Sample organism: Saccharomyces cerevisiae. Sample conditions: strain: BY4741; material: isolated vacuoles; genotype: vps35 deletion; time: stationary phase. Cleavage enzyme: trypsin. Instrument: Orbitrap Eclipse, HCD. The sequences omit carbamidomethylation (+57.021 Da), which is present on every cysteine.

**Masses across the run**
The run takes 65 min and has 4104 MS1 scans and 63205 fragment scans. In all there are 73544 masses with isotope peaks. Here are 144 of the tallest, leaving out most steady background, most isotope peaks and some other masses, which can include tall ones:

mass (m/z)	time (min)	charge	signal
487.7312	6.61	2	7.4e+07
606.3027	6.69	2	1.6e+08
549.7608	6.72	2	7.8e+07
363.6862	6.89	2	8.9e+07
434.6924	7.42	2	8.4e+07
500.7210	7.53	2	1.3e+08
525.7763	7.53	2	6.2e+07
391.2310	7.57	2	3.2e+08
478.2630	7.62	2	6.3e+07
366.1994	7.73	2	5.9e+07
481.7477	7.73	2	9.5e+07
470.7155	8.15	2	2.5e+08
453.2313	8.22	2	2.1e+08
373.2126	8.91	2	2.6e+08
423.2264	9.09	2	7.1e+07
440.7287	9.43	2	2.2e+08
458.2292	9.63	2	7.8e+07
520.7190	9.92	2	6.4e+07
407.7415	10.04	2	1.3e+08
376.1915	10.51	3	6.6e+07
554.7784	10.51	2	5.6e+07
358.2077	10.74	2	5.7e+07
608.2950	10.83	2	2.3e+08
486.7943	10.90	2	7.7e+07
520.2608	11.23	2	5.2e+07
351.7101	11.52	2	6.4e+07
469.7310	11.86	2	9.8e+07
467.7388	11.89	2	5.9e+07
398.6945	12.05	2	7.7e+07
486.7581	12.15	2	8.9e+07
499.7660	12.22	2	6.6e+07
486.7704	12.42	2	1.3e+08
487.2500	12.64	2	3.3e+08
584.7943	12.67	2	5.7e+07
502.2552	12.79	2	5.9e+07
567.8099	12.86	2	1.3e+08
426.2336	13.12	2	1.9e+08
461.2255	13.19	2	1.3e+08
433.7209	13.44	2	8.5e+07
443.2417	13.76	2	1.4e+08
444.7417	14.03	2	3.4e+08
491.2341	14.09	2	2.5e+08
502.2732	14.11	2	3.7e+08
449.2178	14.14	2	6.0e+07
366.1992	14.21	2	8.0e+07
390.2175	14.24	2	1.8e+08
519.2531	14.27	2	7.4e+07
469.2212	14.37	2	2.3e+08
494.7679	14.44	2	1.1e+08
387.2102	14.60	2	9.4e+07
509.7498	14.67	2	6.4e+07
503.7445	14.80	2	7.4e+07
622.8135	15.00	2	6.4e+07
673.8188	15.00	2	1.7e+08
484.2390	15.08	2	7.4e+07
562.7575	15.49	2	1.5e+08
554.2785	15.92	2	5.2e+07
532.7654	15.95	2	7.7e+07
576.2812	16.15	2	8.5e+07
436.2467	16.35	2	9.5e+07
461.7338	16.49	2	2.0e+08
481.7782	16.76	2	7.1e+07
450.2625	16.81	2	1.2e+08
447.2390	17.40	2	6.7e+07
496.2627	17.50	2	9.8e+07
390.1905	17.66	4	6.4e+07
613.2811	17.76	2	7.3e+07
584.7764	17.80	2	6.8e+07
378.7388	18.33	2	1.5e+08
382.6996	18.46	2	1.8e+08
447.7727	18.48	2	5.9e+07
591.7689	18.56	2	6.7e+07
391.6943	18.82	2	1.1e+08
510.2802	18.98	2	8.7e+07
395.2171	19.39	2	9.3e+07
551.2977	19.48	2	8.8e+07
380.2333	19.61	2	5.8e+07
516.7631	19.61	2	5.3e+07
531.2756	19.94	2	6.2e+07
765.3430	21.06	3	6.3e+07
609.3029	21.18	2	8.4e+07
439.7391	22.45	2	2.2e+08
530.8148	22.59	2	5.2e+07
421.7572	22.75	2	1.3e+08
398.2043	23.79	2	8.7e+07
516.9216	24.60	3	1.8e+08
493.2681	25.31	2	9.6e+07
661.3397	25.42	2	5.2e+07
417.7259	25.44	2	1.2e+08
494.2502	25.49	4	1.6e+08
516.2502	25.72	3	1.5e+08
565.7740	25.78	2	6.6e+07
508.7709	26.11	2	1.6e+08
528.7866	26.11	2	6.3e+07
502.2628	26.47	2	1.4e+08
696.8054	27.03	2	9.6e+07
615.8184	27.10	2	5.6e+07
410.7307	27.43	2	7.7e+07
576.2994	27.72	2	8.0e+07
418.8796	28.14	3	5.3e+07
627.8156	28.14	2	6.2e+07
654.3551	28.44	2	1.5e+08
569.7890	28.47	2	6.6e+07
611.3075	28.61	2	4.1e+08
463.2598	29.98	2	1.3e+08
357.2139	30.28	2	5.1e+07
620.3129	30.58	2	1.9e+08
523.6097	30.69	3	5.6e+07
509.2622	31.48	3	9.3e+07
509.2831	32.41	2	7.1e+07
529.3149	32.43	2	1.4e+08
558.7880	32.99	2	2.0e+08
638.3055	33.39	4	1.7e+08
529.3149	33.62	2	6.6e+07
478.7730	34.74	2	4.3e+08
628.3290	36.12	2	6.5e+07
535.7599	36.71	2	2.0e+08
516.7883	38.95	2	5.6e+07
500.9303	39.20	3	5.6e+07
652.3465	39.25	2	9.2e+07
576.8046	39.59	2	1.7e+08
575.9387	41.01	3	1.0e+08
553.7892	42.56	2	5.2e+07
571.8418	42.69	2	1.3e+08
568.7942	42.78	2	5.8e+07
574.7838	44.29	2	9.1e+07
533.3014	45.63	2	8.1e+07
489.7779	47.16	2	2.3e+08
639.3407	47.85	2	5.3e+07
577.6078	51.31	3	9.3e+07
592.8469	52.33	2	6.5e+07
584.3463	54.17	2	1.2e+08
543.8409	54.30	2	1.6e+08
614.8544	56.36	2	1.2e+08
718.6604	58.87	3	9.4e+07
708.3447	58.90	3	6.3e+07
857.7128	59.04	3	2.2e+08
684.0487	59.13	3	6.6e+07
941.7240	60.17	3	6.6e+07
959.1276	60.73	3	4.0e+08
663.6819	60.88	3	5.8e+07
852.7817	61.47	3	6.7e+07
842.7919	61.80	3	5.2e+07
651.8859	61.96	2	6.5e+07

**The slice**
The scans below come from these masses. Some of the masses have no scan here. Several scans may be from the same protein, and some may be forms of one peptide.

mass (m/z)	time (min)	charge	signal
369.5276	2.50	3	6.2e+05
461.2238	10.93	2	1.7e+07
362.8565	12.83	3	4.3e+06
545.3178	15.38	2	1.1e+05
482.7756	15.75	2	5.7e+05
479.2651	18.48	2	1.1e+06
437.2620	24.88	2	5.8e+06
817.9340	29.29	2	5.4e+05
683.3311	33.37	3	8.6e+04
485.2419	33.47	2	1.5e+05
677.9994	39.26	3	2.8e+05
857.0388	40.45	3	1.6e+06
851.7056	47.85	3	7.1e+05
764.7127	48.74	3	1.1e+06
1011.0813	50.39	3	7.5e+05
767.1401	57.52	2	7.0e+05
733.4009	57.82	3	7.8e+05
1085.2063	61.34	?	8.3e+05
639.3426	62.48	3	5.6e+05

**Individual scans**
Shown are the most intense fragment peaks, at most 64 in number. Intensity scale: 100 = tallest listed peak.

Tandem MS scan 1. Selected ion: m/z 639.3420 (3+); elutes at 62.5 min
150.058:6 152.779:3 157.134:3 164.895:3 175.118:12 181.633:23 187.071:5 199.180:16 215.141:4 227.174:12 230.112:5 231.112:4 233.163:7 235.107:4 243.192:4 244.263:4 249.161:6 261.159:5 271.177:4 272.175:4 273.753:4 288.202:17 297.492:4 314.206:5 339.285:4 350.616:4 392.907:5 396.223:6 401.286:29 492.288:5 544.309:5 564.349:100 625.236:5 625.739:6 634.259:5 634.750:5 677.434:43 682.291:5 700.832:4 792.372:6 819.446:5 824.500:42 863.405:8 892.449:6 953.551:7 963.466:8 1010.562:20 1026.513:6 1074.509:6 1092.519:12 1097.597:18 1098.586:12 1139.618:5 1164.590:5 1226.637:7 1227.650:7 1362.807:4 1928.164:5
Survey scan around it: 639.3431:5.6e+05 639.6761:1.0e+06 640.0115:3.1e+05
Call: ILSFTQESGEFLYILR
Match confidence: 0.99
Fragment annotation:
- 175.118: y(1)
- 187.071: internal GE
- 199.180: a(2)
- 227.174: b(2)
- 230.112: internal TQ
- 233.163: internal FL-CO
- 235.107: internal SF
- 261.159: internal FL
- 271.177: y(2)-NH3
- 288.202: y(2)
- 314.206: b(3)
- 401.286: y(3)
- 544.309: b(5)-H2O
- 564.349: y(4)
- 677.434: y(5)
- 824.500: y(6)
- 953.551: y(7)
- 963.466: b(9)
- 1010.562: y(8)
- 1074.509: b(10)-H2O
- 1092.519: b(10)
- 1097.597: y(9)
- 1226.637: y(10)
- 1227.650: y(10) M+1

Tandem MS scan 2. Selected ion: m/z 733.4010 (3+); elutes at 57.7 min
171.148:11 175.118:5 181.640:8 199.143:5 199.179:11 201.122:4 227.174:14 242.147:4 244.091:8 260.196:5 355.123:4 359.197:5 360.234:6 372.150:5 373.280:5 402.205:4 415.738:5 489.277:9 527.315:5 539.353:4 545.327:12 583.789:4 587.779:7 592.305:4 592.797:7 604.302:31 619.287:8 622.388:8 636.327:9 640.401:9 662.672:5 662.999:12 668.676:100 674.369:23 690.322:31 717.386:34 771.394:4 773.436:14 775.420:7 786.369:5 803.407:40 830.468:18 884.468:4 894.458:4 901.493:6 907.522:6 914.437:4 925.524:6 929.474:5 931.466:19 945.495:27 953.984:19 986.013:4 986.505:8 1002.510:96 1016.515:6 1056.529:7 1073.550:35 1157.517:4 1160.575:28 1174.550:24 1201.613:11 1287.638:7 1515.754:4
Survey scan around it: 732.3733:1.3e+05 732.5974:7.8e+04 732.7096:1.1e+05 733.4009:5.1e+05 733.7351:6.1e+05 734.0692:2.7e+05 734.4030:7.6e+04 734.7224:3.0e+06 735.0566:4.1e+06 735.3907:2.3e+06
Call: ILLQATPSTLSGDQVEGDLLK
Match confidence: 0.99
Fragment annotation:
- 199.179: a(2)
- 227.174: b(2)
- 260.196: y(2)
- 373.280: y(3)
- 527.315: y(5)-H2O
- 539.353: b(5)
- 545.327: y(5)
- 622.388: b(6)-H2O
- 640.401: b(6)
- 674.369: y(6)
- 771.394: y(15)-NH3^2
- 773.436: y(7)
- 884.468: y(8)-NH3
- 901.493: y(8)
- 907.522: b(9)-H2O
- 925.524: b(9)
- 986.505: y(19)^2
- 1016.515: y(9)
- 1056.529: y(10)-NH3
- 1073.550: y(10)
- 1160.575: y(11)

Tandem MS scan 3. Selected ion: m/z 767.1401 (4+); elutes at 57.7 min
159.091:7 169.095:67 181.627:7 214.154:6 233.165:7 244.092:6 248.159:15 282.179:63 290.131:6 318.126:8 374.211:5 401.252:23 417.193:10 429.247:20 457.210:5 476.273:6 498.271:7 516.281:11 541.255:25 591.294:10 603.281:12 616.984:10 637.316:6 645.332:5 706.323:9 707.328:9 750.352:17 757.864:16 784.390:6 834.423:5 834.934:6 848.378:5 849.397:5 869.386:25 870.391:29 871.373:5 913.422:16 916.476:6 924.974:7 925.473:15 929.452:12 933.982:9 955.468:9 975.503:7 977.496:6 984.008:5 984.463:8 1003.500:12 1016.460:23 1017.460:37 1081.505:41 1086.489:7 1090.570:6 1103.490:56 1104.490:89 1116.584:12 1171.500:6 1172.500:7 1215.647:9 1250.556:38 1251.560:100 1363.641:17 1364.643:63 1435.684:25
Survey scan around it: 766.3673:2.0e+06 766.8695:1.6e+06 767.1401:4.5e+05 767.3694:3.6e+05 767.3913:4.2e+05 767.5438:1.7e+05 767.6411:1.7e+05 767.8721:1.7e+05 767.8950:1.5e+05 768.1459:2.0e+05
Call: unidentified

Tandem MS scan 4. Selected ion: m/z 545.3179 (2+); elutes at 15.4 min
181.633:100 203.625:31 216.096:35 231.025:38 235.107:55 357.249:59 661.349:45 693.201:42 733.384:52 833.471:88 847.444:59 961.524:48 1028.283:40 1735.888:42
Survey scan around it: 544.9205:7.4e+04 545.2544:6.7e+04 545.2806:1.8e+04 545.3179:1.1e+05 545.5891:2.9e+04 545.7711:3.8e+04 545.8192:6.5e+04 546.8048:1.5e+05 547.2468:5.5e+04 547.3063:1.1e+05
Call: KQEYIAPIK
Match confidence: 0.80
Fragment annotation:
- 357.249: y(3)
- 733.384: b(6)
- 833.471: y(7)
- 961.524: y(8)

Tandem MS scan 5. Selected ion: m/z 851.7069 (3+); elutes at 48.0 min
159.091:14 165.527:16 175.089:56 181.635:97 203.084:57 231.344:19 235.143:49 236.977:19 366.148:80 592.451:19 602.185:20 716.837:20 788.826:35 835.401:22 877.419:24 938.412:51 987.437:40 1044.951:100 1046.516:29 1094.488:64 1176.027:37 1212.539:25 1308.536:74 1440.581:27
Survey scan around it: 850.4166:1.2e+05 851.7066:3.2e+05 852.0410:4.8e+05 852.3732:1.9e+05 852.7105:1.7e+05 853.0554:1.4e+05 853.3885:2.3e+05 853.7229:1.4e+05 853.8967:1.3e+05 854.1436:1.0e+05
Call: MAYVDVINAHMGADDDTTLDEEK
Match confidence: 0.90
Fragment annotation:
- 175.089: a(2)
- 203.084: b(2)
- 366.148: b(3)
- 788.826: y(14)^2
- 835.401: y(7)
- 987.437: y(18)^2
- 1044.951: y(19)^2
- 1094.488: y(20)^2
- 1176.027: y(21)^2
- 1308.536: y(12)

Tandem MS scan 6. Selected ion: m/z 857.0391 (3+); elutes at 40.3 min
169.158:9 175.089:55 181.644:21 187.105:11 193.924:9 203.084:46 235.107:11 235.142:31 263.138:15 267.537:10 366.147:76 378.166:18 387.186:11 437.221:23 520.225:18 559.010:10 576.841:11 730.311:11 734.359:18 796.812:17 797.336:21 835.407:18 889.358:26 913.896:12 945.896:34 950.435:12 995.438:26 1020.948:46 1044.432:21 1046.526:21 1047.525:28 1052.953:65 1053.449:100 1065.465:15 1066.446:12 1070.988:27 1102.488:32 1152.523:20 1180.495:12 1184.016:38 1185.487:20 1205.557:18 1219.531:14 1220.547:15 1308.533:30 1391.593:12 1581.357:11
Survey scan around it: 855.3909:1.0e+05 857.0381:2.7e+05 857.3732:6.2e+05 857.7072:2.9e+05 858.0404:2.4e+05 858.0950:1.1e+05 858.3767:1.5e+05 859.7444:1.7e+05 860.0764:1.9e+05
Against scan 5, this peptide measures about 16.00 Da heavier. Recurring here: that scan's b(2), b(3), y(7) and y(12). Shifted by that mass, divided by the ion's charge: scan 5's y(14)^2 to 796.812, y(18)^2 to 995.438, y(19)^2 to 1052.953, y(20)^2 to 1102.488, y(21)^2 to 1184.016.
Call: MAYVDVINAHM[+15.9949]GADDDTTLDEEK
Match confidence: 0.99
Fragment annotation:
- 175.089: a(2)
- 203.084: b(2)
- 235.107: internal AY
- 235.142: internal YV-CO
- 263.138: internal YV
- 366.147: b(3)
- 378.166: internal YVD
- 387.186: y(3)-H2O
- 520.225: y(4)
- 734.359: y(6)
- 796.812: y(14)^2
- 835.407: y(7)
- 889.358: y(16)^2
- 945.896: y(17)^2
- 950.435: y(8)
- 995.438: y(18)^2
- 1020.948: y(19)-CH4SO^2
- 1044.432: y(19)-NH3^2
- 1052.953: y(19)^2
- 1053.449: y(19)^2 M+1
- 1065.465: y(9)
- 1102.488: y(20)^2
- 1180.495: y(10)
- 1184.016: y(21)^2
- 1219.531: y(22)^2
- 1308.533: y(12)

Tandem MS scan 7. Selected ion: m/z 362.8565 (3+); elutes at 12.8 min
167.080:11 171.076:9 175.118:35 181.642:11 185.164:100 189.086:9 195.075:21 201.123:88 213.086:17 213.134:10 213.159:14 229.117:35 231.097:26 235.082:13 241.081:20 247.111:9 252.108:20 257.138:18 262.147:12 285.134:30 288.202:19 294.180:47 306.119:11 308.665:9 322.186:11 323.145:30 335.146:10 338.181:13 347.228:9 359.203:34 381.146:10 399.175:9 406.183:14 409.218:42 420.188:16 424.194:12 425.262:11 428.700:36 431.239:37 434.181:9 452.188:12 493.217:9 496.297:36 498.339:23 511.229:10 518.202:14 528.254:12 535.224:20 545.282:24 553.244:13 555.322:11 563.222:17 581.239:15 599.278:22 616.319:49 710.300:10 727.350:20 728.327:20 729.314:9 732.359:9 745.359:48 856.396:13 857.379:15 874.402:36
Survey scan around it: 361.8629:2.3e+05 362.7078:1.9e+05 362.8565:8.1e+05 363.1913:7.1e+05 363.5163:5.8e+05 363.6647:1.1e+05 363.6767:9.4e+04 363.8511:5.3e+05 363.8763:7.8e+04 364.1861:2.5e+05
Call: LVEEANHFK
Match confidence: 0.99
Fragment annotation:
- 185.164: a(2)
- 213.159: b(2)
- 294.180: y(2)
- 308.665: y(5)^2
- 323.145: internal ANH
- 399.175: internal NHF
- 428.700: y(7)-H2O^2
- 431.239: y(3)
- 452.188: internal EANH
- 528.254: y(4)-NH3
- 545.282: y(4)
- 616.319: y(5)
- 727.350: y(6)-H2O
- 745.359: y(6)
- 856.396: y(7)-H2O
- 857.379: y(7)-NH3
- 874.402: y(7)

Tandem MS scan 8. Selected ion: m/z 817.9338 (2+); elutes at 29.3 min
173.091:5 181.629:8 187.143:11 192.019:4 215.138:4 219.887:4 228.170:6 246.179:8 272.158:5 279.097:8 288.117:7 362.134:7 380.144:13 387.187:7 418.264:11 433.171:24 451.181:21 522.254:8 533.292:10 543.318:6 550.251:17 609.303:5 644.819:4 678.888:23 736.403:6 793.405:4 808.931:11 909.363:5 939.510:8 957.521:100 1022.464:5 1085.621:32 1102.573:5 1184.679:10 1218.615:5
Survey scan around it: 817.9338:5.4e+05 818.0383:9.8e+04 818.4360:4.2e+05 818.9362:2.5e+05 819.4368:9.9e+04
Call: YDTAVKPVIDDATVK
Match confidence: 0.99
Fragment annotation:
- 173.091: internal TA
- 228.170: y(2)-H2O
- 246.179: y(2)
- 272.158: internal TAV
- 279.097: b(2)
- 288.117: internal DTA
- 362.134: b(3)-H2O
- 380.144: b(3)
- 387.187: internal DTAV
- 418.264: y(4)
- 433.171: b(4)-H2O
- 451.181: b(4)
- 522.254: a(5)
- 533.292: y(5)
- 543.318: y(10)^2
- 550.251: b(5)
- 609.303: b(11)^2
- 644.819: b(12)^2
- 678.888: y(13)^2
- 736.403: y(14)^2
- 808.931: prec-H2O^2
- 939.510: y(9)-H2O
- 957.521: y(9)
- 1085.621: y(10)
- 1102.573: b(10)
- 1184.679: y(11)

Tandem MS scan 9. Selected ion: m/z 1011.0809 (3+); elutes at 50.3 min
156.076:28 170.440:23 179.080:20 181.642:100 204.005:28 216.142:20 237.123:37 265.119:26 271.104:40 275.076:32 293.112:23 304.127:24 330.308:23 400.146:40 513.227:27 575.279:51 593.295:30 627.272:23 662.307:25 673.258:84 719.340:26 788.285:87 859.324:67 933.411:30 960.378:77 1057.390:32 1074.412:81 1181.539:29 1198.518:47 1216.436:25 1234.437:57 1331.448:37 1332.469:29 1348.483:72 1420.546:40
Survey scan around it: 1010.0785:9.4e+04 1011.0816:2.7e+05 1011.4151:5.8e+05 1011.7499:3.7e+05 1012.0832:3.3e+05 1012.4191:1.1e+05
Call: TYGTGISGSTCLIDDAANCNTADCLEDH
Match confidence: 0.99
Fragment annotation:
- 156.076: y(1)
- 237.123: a(2)
- 265.119: b(2)
- 271.104: y(2)
- 304.127: b(3)-H2O
- 400.146: y(3)
- 513.227: y(4)
- 575.279: b(6)-H2O
- 593.295: b(6)
- 662.307: b(7)-H2O
- 673.258: y(5)
- 719.340: b(8)-H2O
- 788.285: y(6)
- 859.324: y(7)
- 960.378: y(8)
- 1057.390: y(9)-NH3
- 1074.412: y(9)
- 1198.518: b(12)
- 1216.436: y(10)-H2O
- 1234.437: y(10)
- 1331.448: y(11)-NH3
- 1348.483: y(11)

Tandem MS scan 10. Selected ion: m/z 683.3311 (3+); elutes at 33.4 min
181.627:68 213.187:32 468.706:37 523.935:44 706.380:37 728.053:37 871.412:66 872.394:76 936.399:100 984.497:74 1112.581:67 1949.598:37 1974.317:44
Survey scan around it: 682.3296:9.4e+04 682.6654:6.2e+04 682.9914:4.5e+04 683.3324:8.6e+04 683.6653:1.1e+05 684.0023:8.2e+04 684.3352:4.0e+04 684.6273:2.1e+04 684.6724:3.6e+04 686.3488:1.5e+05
Call: DLRVEEEIKPLDDM[+15.9949]DSK
Match confidence: 0.60
Fragment annotation:
- 468.706: y(8)^2
- 871.412: b(7)
- 872.394: y(8)-CH4SO
- 936.399: y(8)
- 984.497: b(8)
- 1112.581: b(9)

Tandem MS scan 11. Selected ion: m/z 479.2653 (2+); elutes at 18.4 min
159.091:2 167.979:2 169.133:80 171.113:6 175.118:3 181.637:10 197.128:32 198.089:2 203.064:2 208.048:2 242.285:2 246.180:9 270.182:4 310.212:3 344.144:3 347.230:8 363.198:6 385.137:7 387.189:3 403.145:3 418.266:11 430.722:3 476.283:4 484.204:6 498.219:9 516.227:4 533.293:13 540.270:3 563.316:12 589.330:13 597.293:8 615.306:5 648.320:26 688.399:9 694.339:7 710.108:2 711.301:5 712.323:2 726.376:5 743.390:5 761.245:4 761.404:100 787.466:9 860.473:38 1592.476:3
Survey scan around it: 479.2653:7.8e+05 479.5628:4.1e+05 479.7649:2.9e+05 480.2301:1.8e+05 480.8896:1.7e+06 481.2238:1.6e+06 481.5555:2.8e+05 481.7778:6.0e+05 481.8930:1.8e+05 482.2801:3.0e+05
Relative to scan 8, this peptide measures about 677.34 Da lighter. Recurring here: scan 8's y(2), y(4) and y(5).
Call: PVIDDATVK
Match confidence: 0.99
Fragment annotation:
- 169.133: a(2)
- 197.128: b(2)
- 246.180: y(2)
- 310.212: b(3)
- 344.144: internal IDD
- 347.230: y(3)
- 387.189: internal DATV
- 403.145: internal DDAT
- 418.266: y(4)
- 533.293: y(5)
- 540.270: b(5)
- 648.320: y(6)
- 694.339: b(7)-H2O
- 743.390: y(7)-H2O
- 761.404: y(7)
- 860.473: y(8)

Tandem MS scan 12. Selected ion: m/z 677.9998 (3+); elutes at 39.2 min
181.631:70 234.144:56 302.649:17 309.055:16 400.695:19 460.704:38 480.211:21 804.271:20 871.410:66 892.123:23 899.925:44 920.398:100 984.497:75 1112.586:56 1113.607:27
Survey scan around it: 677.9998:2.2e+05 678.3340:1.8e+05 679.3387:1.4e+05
Call: DLRVEEEIKPLDDMDSK
Match confidence: 0.90
Fragment annotation:
- 234.144: y(2)
- 460.704: y(8)^2
- 480.211: y(4)
- 871.410: b(7)
- 899.925: b(15)^2
- 920.398: y(8)
- 984.497: b(8)
- 1112.586: b(9)

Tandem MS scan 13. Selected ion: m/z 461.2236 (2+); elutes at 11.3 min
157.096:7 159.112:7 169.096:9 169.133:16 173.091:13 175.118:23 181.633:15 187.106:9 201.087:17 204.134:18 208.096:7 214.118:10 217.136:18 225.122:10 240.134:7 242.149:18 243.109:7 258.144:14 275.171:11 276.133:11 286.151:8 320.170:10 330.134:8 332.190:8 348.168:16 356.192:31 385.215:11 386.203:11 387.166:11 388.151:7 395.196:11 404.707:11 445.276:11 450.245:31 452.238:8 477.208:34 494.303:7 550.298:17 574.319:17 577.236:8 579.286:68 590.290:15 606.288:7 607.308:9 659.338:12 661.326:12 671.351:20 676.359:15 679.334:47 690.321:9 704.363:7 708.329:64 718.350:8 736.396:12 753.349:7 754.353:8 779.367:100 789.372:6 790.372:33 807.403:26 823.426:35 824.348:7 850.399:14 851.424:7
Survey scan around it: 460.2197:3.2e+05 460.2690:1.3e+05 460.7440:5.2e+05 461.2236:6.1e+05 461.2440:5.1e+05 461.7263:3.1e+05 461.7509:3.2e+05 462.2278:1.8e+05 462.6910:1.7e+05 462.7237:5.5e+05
Call: AAAEEFQR
Match confidence: 0.99
Fragment annotation:
- 175.118: y(1)
- 214.118: b(3)
- 286.151: y(2)-NH3
- 450.245: y(3)
- 579.286: y(4)
- 690.321: y(5)-H2O
- 708.329: y(5)
- 779.367: y(6)
- 850.399: y(7)

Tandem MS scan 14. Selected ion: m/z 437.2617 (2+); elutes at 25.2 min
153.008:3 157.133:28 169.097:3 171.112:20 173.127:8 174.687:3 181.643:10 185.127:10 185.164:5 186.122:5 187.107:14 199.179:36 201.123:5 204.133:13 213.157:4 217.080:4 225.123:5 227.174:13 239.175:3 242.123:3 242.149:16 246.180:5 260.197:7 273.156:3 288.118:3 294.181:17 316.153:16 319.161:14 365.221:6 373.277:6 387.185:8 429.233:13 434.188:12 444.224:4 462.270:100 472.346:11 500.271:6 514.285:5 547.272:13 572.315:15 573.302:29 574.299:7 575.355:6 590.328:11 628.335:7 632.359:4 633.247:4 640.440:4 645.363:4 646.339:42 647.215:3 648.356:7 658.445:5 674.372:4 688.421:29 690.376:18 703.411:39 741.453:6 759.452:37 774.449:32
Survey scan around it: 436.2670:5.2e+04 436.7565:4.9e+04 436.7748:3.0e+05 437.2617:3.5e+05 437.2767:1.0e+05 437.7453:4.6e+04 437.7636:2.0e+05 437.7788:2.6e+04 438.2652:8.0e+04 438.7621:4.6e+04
Call: VAIQPAFK
Match confidence: 0.99
Fragment annotation:
- 171.112: b(2)
- 294.181: y(2)
- 365.221: y(3)
- 444.224: internal QPAF
- 462.270: y(4)
- 573.302: y(5)-NH3
- 590.328: y(5)
- 703.411: y(6)
- 774.449: y(7)

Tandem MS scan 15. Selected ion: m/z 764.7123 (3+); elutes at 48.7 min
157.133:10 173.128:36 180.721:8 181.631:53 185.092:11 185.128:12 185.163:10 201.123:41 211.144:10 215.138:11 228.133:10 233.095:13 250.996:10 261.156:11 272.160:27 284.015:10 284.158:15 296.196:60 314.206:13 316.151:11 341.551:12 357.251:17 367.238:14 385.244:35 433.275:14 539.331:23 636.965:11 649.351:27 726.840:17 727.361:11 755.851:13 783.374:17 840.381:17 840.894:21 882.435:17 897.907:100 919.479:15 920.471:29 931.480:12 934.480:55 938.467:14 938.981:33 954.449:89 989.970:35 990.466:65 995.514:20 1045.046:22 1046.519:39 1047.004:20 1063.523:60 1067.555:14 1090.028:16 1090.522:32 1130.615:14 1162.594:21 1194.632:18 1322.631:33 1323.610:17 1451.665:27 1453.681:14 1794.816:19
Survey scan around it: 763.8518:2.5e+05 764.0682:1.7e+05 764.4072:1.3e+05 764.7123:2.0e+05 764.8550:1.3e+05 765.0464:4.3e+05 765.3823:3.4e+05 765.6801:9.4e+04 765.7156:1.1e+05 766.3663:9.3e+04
Call: ISLAIN[+0.9840]DIECVEGIDSETGKK
Match confidence: 0.85
Fragment annotation:
- 157.133: internal LA-CO
- 173.128: a(2)
- 185.128: internal LA
- 201.123: b(2)
- 272.160: internal SLA
- 296.196: b(3)-H2O
- 314.206: b(3)
- 316.151: internal IDS
- 357.251: a(4)
- 367.238: b(4)-H2O
- 385.244: b(4)
- 433.275: y(4)
- 649.351: y(6)
- 840.381: y(15)^2
- 897.907: y(16)^2
- 934.480: y(9)
- 954.449: y(17)^2
- 989.970: y(18)^2
- 990.466: y(18)^2 M+1
- 1046.519: y(19)^2
- 1063.523: y(10)
- 1090.028: y(20)^2
- 1090.522: y(20)^2 M+1
- 1162.594: y(11)
- 1322.631: y(12)
- 1451.665: y(13)
- 1794.816: y(16)

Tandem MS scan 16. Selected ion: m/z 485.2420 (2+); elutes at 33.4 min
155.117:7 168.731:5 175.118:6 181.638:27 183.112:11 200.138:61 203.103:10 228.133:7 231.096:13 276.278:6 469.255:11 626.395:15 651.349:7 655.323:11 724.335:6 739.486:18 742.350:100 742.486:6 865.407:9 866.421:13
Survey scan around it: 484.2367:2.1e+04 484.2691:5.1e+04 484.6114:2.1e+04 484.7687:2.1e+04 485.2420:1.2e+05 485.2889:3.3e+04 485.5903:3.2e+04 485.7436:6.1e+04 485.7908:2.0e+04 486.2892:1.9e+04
Call: LNSFEGFR
Match confidence: 0.60
Fragment annotation:
- 175.118: y(1)
- 200.138: a(2)
- 228.133: b(2)
- 655.323: y(5)
- 724.335: y(6)-H2O
- 742.350: y(6)

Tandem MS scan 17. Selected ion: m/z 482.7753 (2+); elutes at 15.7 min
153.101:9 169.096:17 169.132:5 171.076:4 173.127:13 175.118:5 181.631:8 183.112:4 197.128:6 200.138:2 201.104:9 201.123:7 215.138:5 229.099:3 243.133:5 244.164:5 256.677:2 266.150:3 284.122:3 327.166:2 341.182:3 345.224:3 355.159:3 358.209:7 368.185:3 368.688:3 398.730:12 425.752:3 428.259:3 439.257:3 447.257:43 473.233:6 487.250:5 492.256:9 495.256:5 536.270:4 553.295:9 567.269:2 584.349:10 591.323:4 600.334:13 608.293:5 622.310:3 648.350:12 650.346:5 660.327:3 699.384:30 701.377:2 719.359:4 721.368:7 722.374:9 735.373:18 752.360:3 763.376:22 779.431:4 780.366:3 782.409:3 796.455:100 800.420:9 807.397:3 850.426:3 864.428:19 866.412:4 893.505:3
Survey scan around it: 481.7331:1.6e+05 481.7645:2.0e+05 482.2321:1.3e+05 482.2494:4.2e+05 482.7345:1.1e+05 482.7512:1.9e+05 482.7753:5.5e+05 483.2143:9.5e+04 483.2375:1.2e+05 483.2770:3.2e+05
Call: APPVIENPK
Match confidence: 0.99
Fragment annotation:
- 169.096: b(2)
- 169.132: internal PV-CO
- 197.128: internal PV
- 215.138: internal IE-CO
- 243.133: internal IE
- 244.164: y(2)
- 266.150: b(3)
- 341.182: y(3)-NH3
- 358.209: y(3)
- 398.730: y(7)^2
- 439.257: internal PVIE
- 447.257: y(8)^2
- 487.250: y(4)
- 553.295: internal PVIEN
- 600.334: y(5)
- 650.346: internal PPVIEN
- 779.431: y(7)-NH3
- 796.455: y(7)
- 800.420: b(8)-H2O
- 893.505: y(8)

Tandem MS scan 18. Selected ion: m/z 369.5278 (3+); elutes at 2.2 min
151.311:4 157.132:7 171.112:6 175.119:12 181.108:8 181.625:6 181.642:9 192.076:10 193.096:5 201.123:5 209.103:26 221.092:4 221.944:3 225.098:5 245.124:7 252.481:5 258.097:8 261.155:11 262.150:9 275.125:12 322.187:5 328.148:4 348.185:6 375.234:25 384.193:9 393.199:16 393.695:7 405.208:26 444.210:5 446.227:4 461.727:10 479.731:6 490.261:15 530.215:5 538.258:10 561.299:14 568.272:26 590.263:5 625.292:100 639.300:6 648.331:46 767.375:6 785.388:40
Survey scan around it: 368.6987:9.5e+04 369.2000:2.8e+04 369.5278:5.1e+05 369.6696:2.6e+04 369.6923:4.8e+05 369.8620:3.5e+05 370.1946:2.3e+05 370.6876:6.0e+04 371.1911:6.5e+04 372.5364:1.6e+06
Call: LAHHSADLSR
Match confidence: 0.99
Fragment annotation:
- 157.132: a(2)
- 175.119: y(1)
- 245.124: y(2)-NH3
- 262.150: y(2)
- 322.187: b(3)
- 375.234: y(3)
- 384.193: y(7)-H2O^2
- 393.199: y(7)^2
- 461.727: y(8)^2
- 490.261: y(4)
- 561.299: y(5)
- 648.331: y(6)
- 767.375: y(7)-H2O
- 785.388: y(7)
Likely interfering peptide: IGYGSNK (2+, m/z 369.69): b(2) 171.112, y(2) 261.155, y(3) 348.185, y(4) 405.208, y(5) 568.272, y(6) 625.292

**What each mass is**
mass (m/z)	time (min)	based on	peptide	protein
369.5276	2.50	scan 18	LAHHSADLSR	SHE10
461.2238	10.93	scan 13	AAAEEFQR	SHE10
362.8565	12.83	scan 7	LVEEANHFK	SHE10
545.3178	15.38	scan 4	KQEYIAPIK (uncertain)	PAF1, if the peptide is right
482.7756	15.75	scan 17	APPVIENPK	COT1
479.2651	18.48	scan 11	PVIDDATVK	SHE10
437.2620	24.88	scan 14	VAIQPAFK	SHE10
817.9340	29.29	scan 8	YDTAVKPVIDDATVK	SHE10
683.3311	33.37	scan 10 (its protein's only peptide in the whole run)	DLRVEEEIKPLDDM[+15.9949]DSK (uncertain)	HNM1, if the peptide is right (rests on one peptide)
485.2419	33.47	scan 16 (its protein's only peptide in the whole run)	LNSFEGFR (uncertain)	CYT2, if the peptide is right (rests on one peptide)
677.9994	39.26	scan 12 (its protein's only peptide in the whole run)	DLRVEEEIKPLDDMDSK	HNM1 (rests on one peptide)
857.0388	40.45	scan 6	MAYVDVINAHM[+15.9949]GADDDTTLDEEK	SHE10
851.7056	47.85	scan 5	MAYVDVINAHMGADDDTTLDEEK	SHE10
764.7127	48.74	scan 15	ISLAIN[+0.9840]DIECVEGIDSETGKK	SHE10
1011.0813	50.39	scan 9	TYGTGISGSTCLIDDAANCNTADCLEDH	COT1
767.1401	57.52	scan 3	unknown	-
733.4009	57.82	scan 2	ILLQATPSTLSGDQVEGDLLK	COT1
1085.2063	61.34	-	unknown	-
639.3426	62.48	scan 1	ILSFTQESGEFLYILR	SHE10

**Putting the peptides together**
- Scans 1, 5, 6, 7, 8, 11, 13, 14, 15 and 18: 9 peptides of Outer spore wall assembly protein SHE10 (SHE10, P53075). These scans cover residues 72-86, 90-97, 309-317, 334-354, 433-455, 479-488, 500-515 and 538-545 of its 577 residues.
- Scans 2, 9 and 17: 3 peptides of Vacuolar zinc transporter COT1 (COT1, P32798). These scans cover residues 105-113, 302-322 and 412-439 of its 439 residues.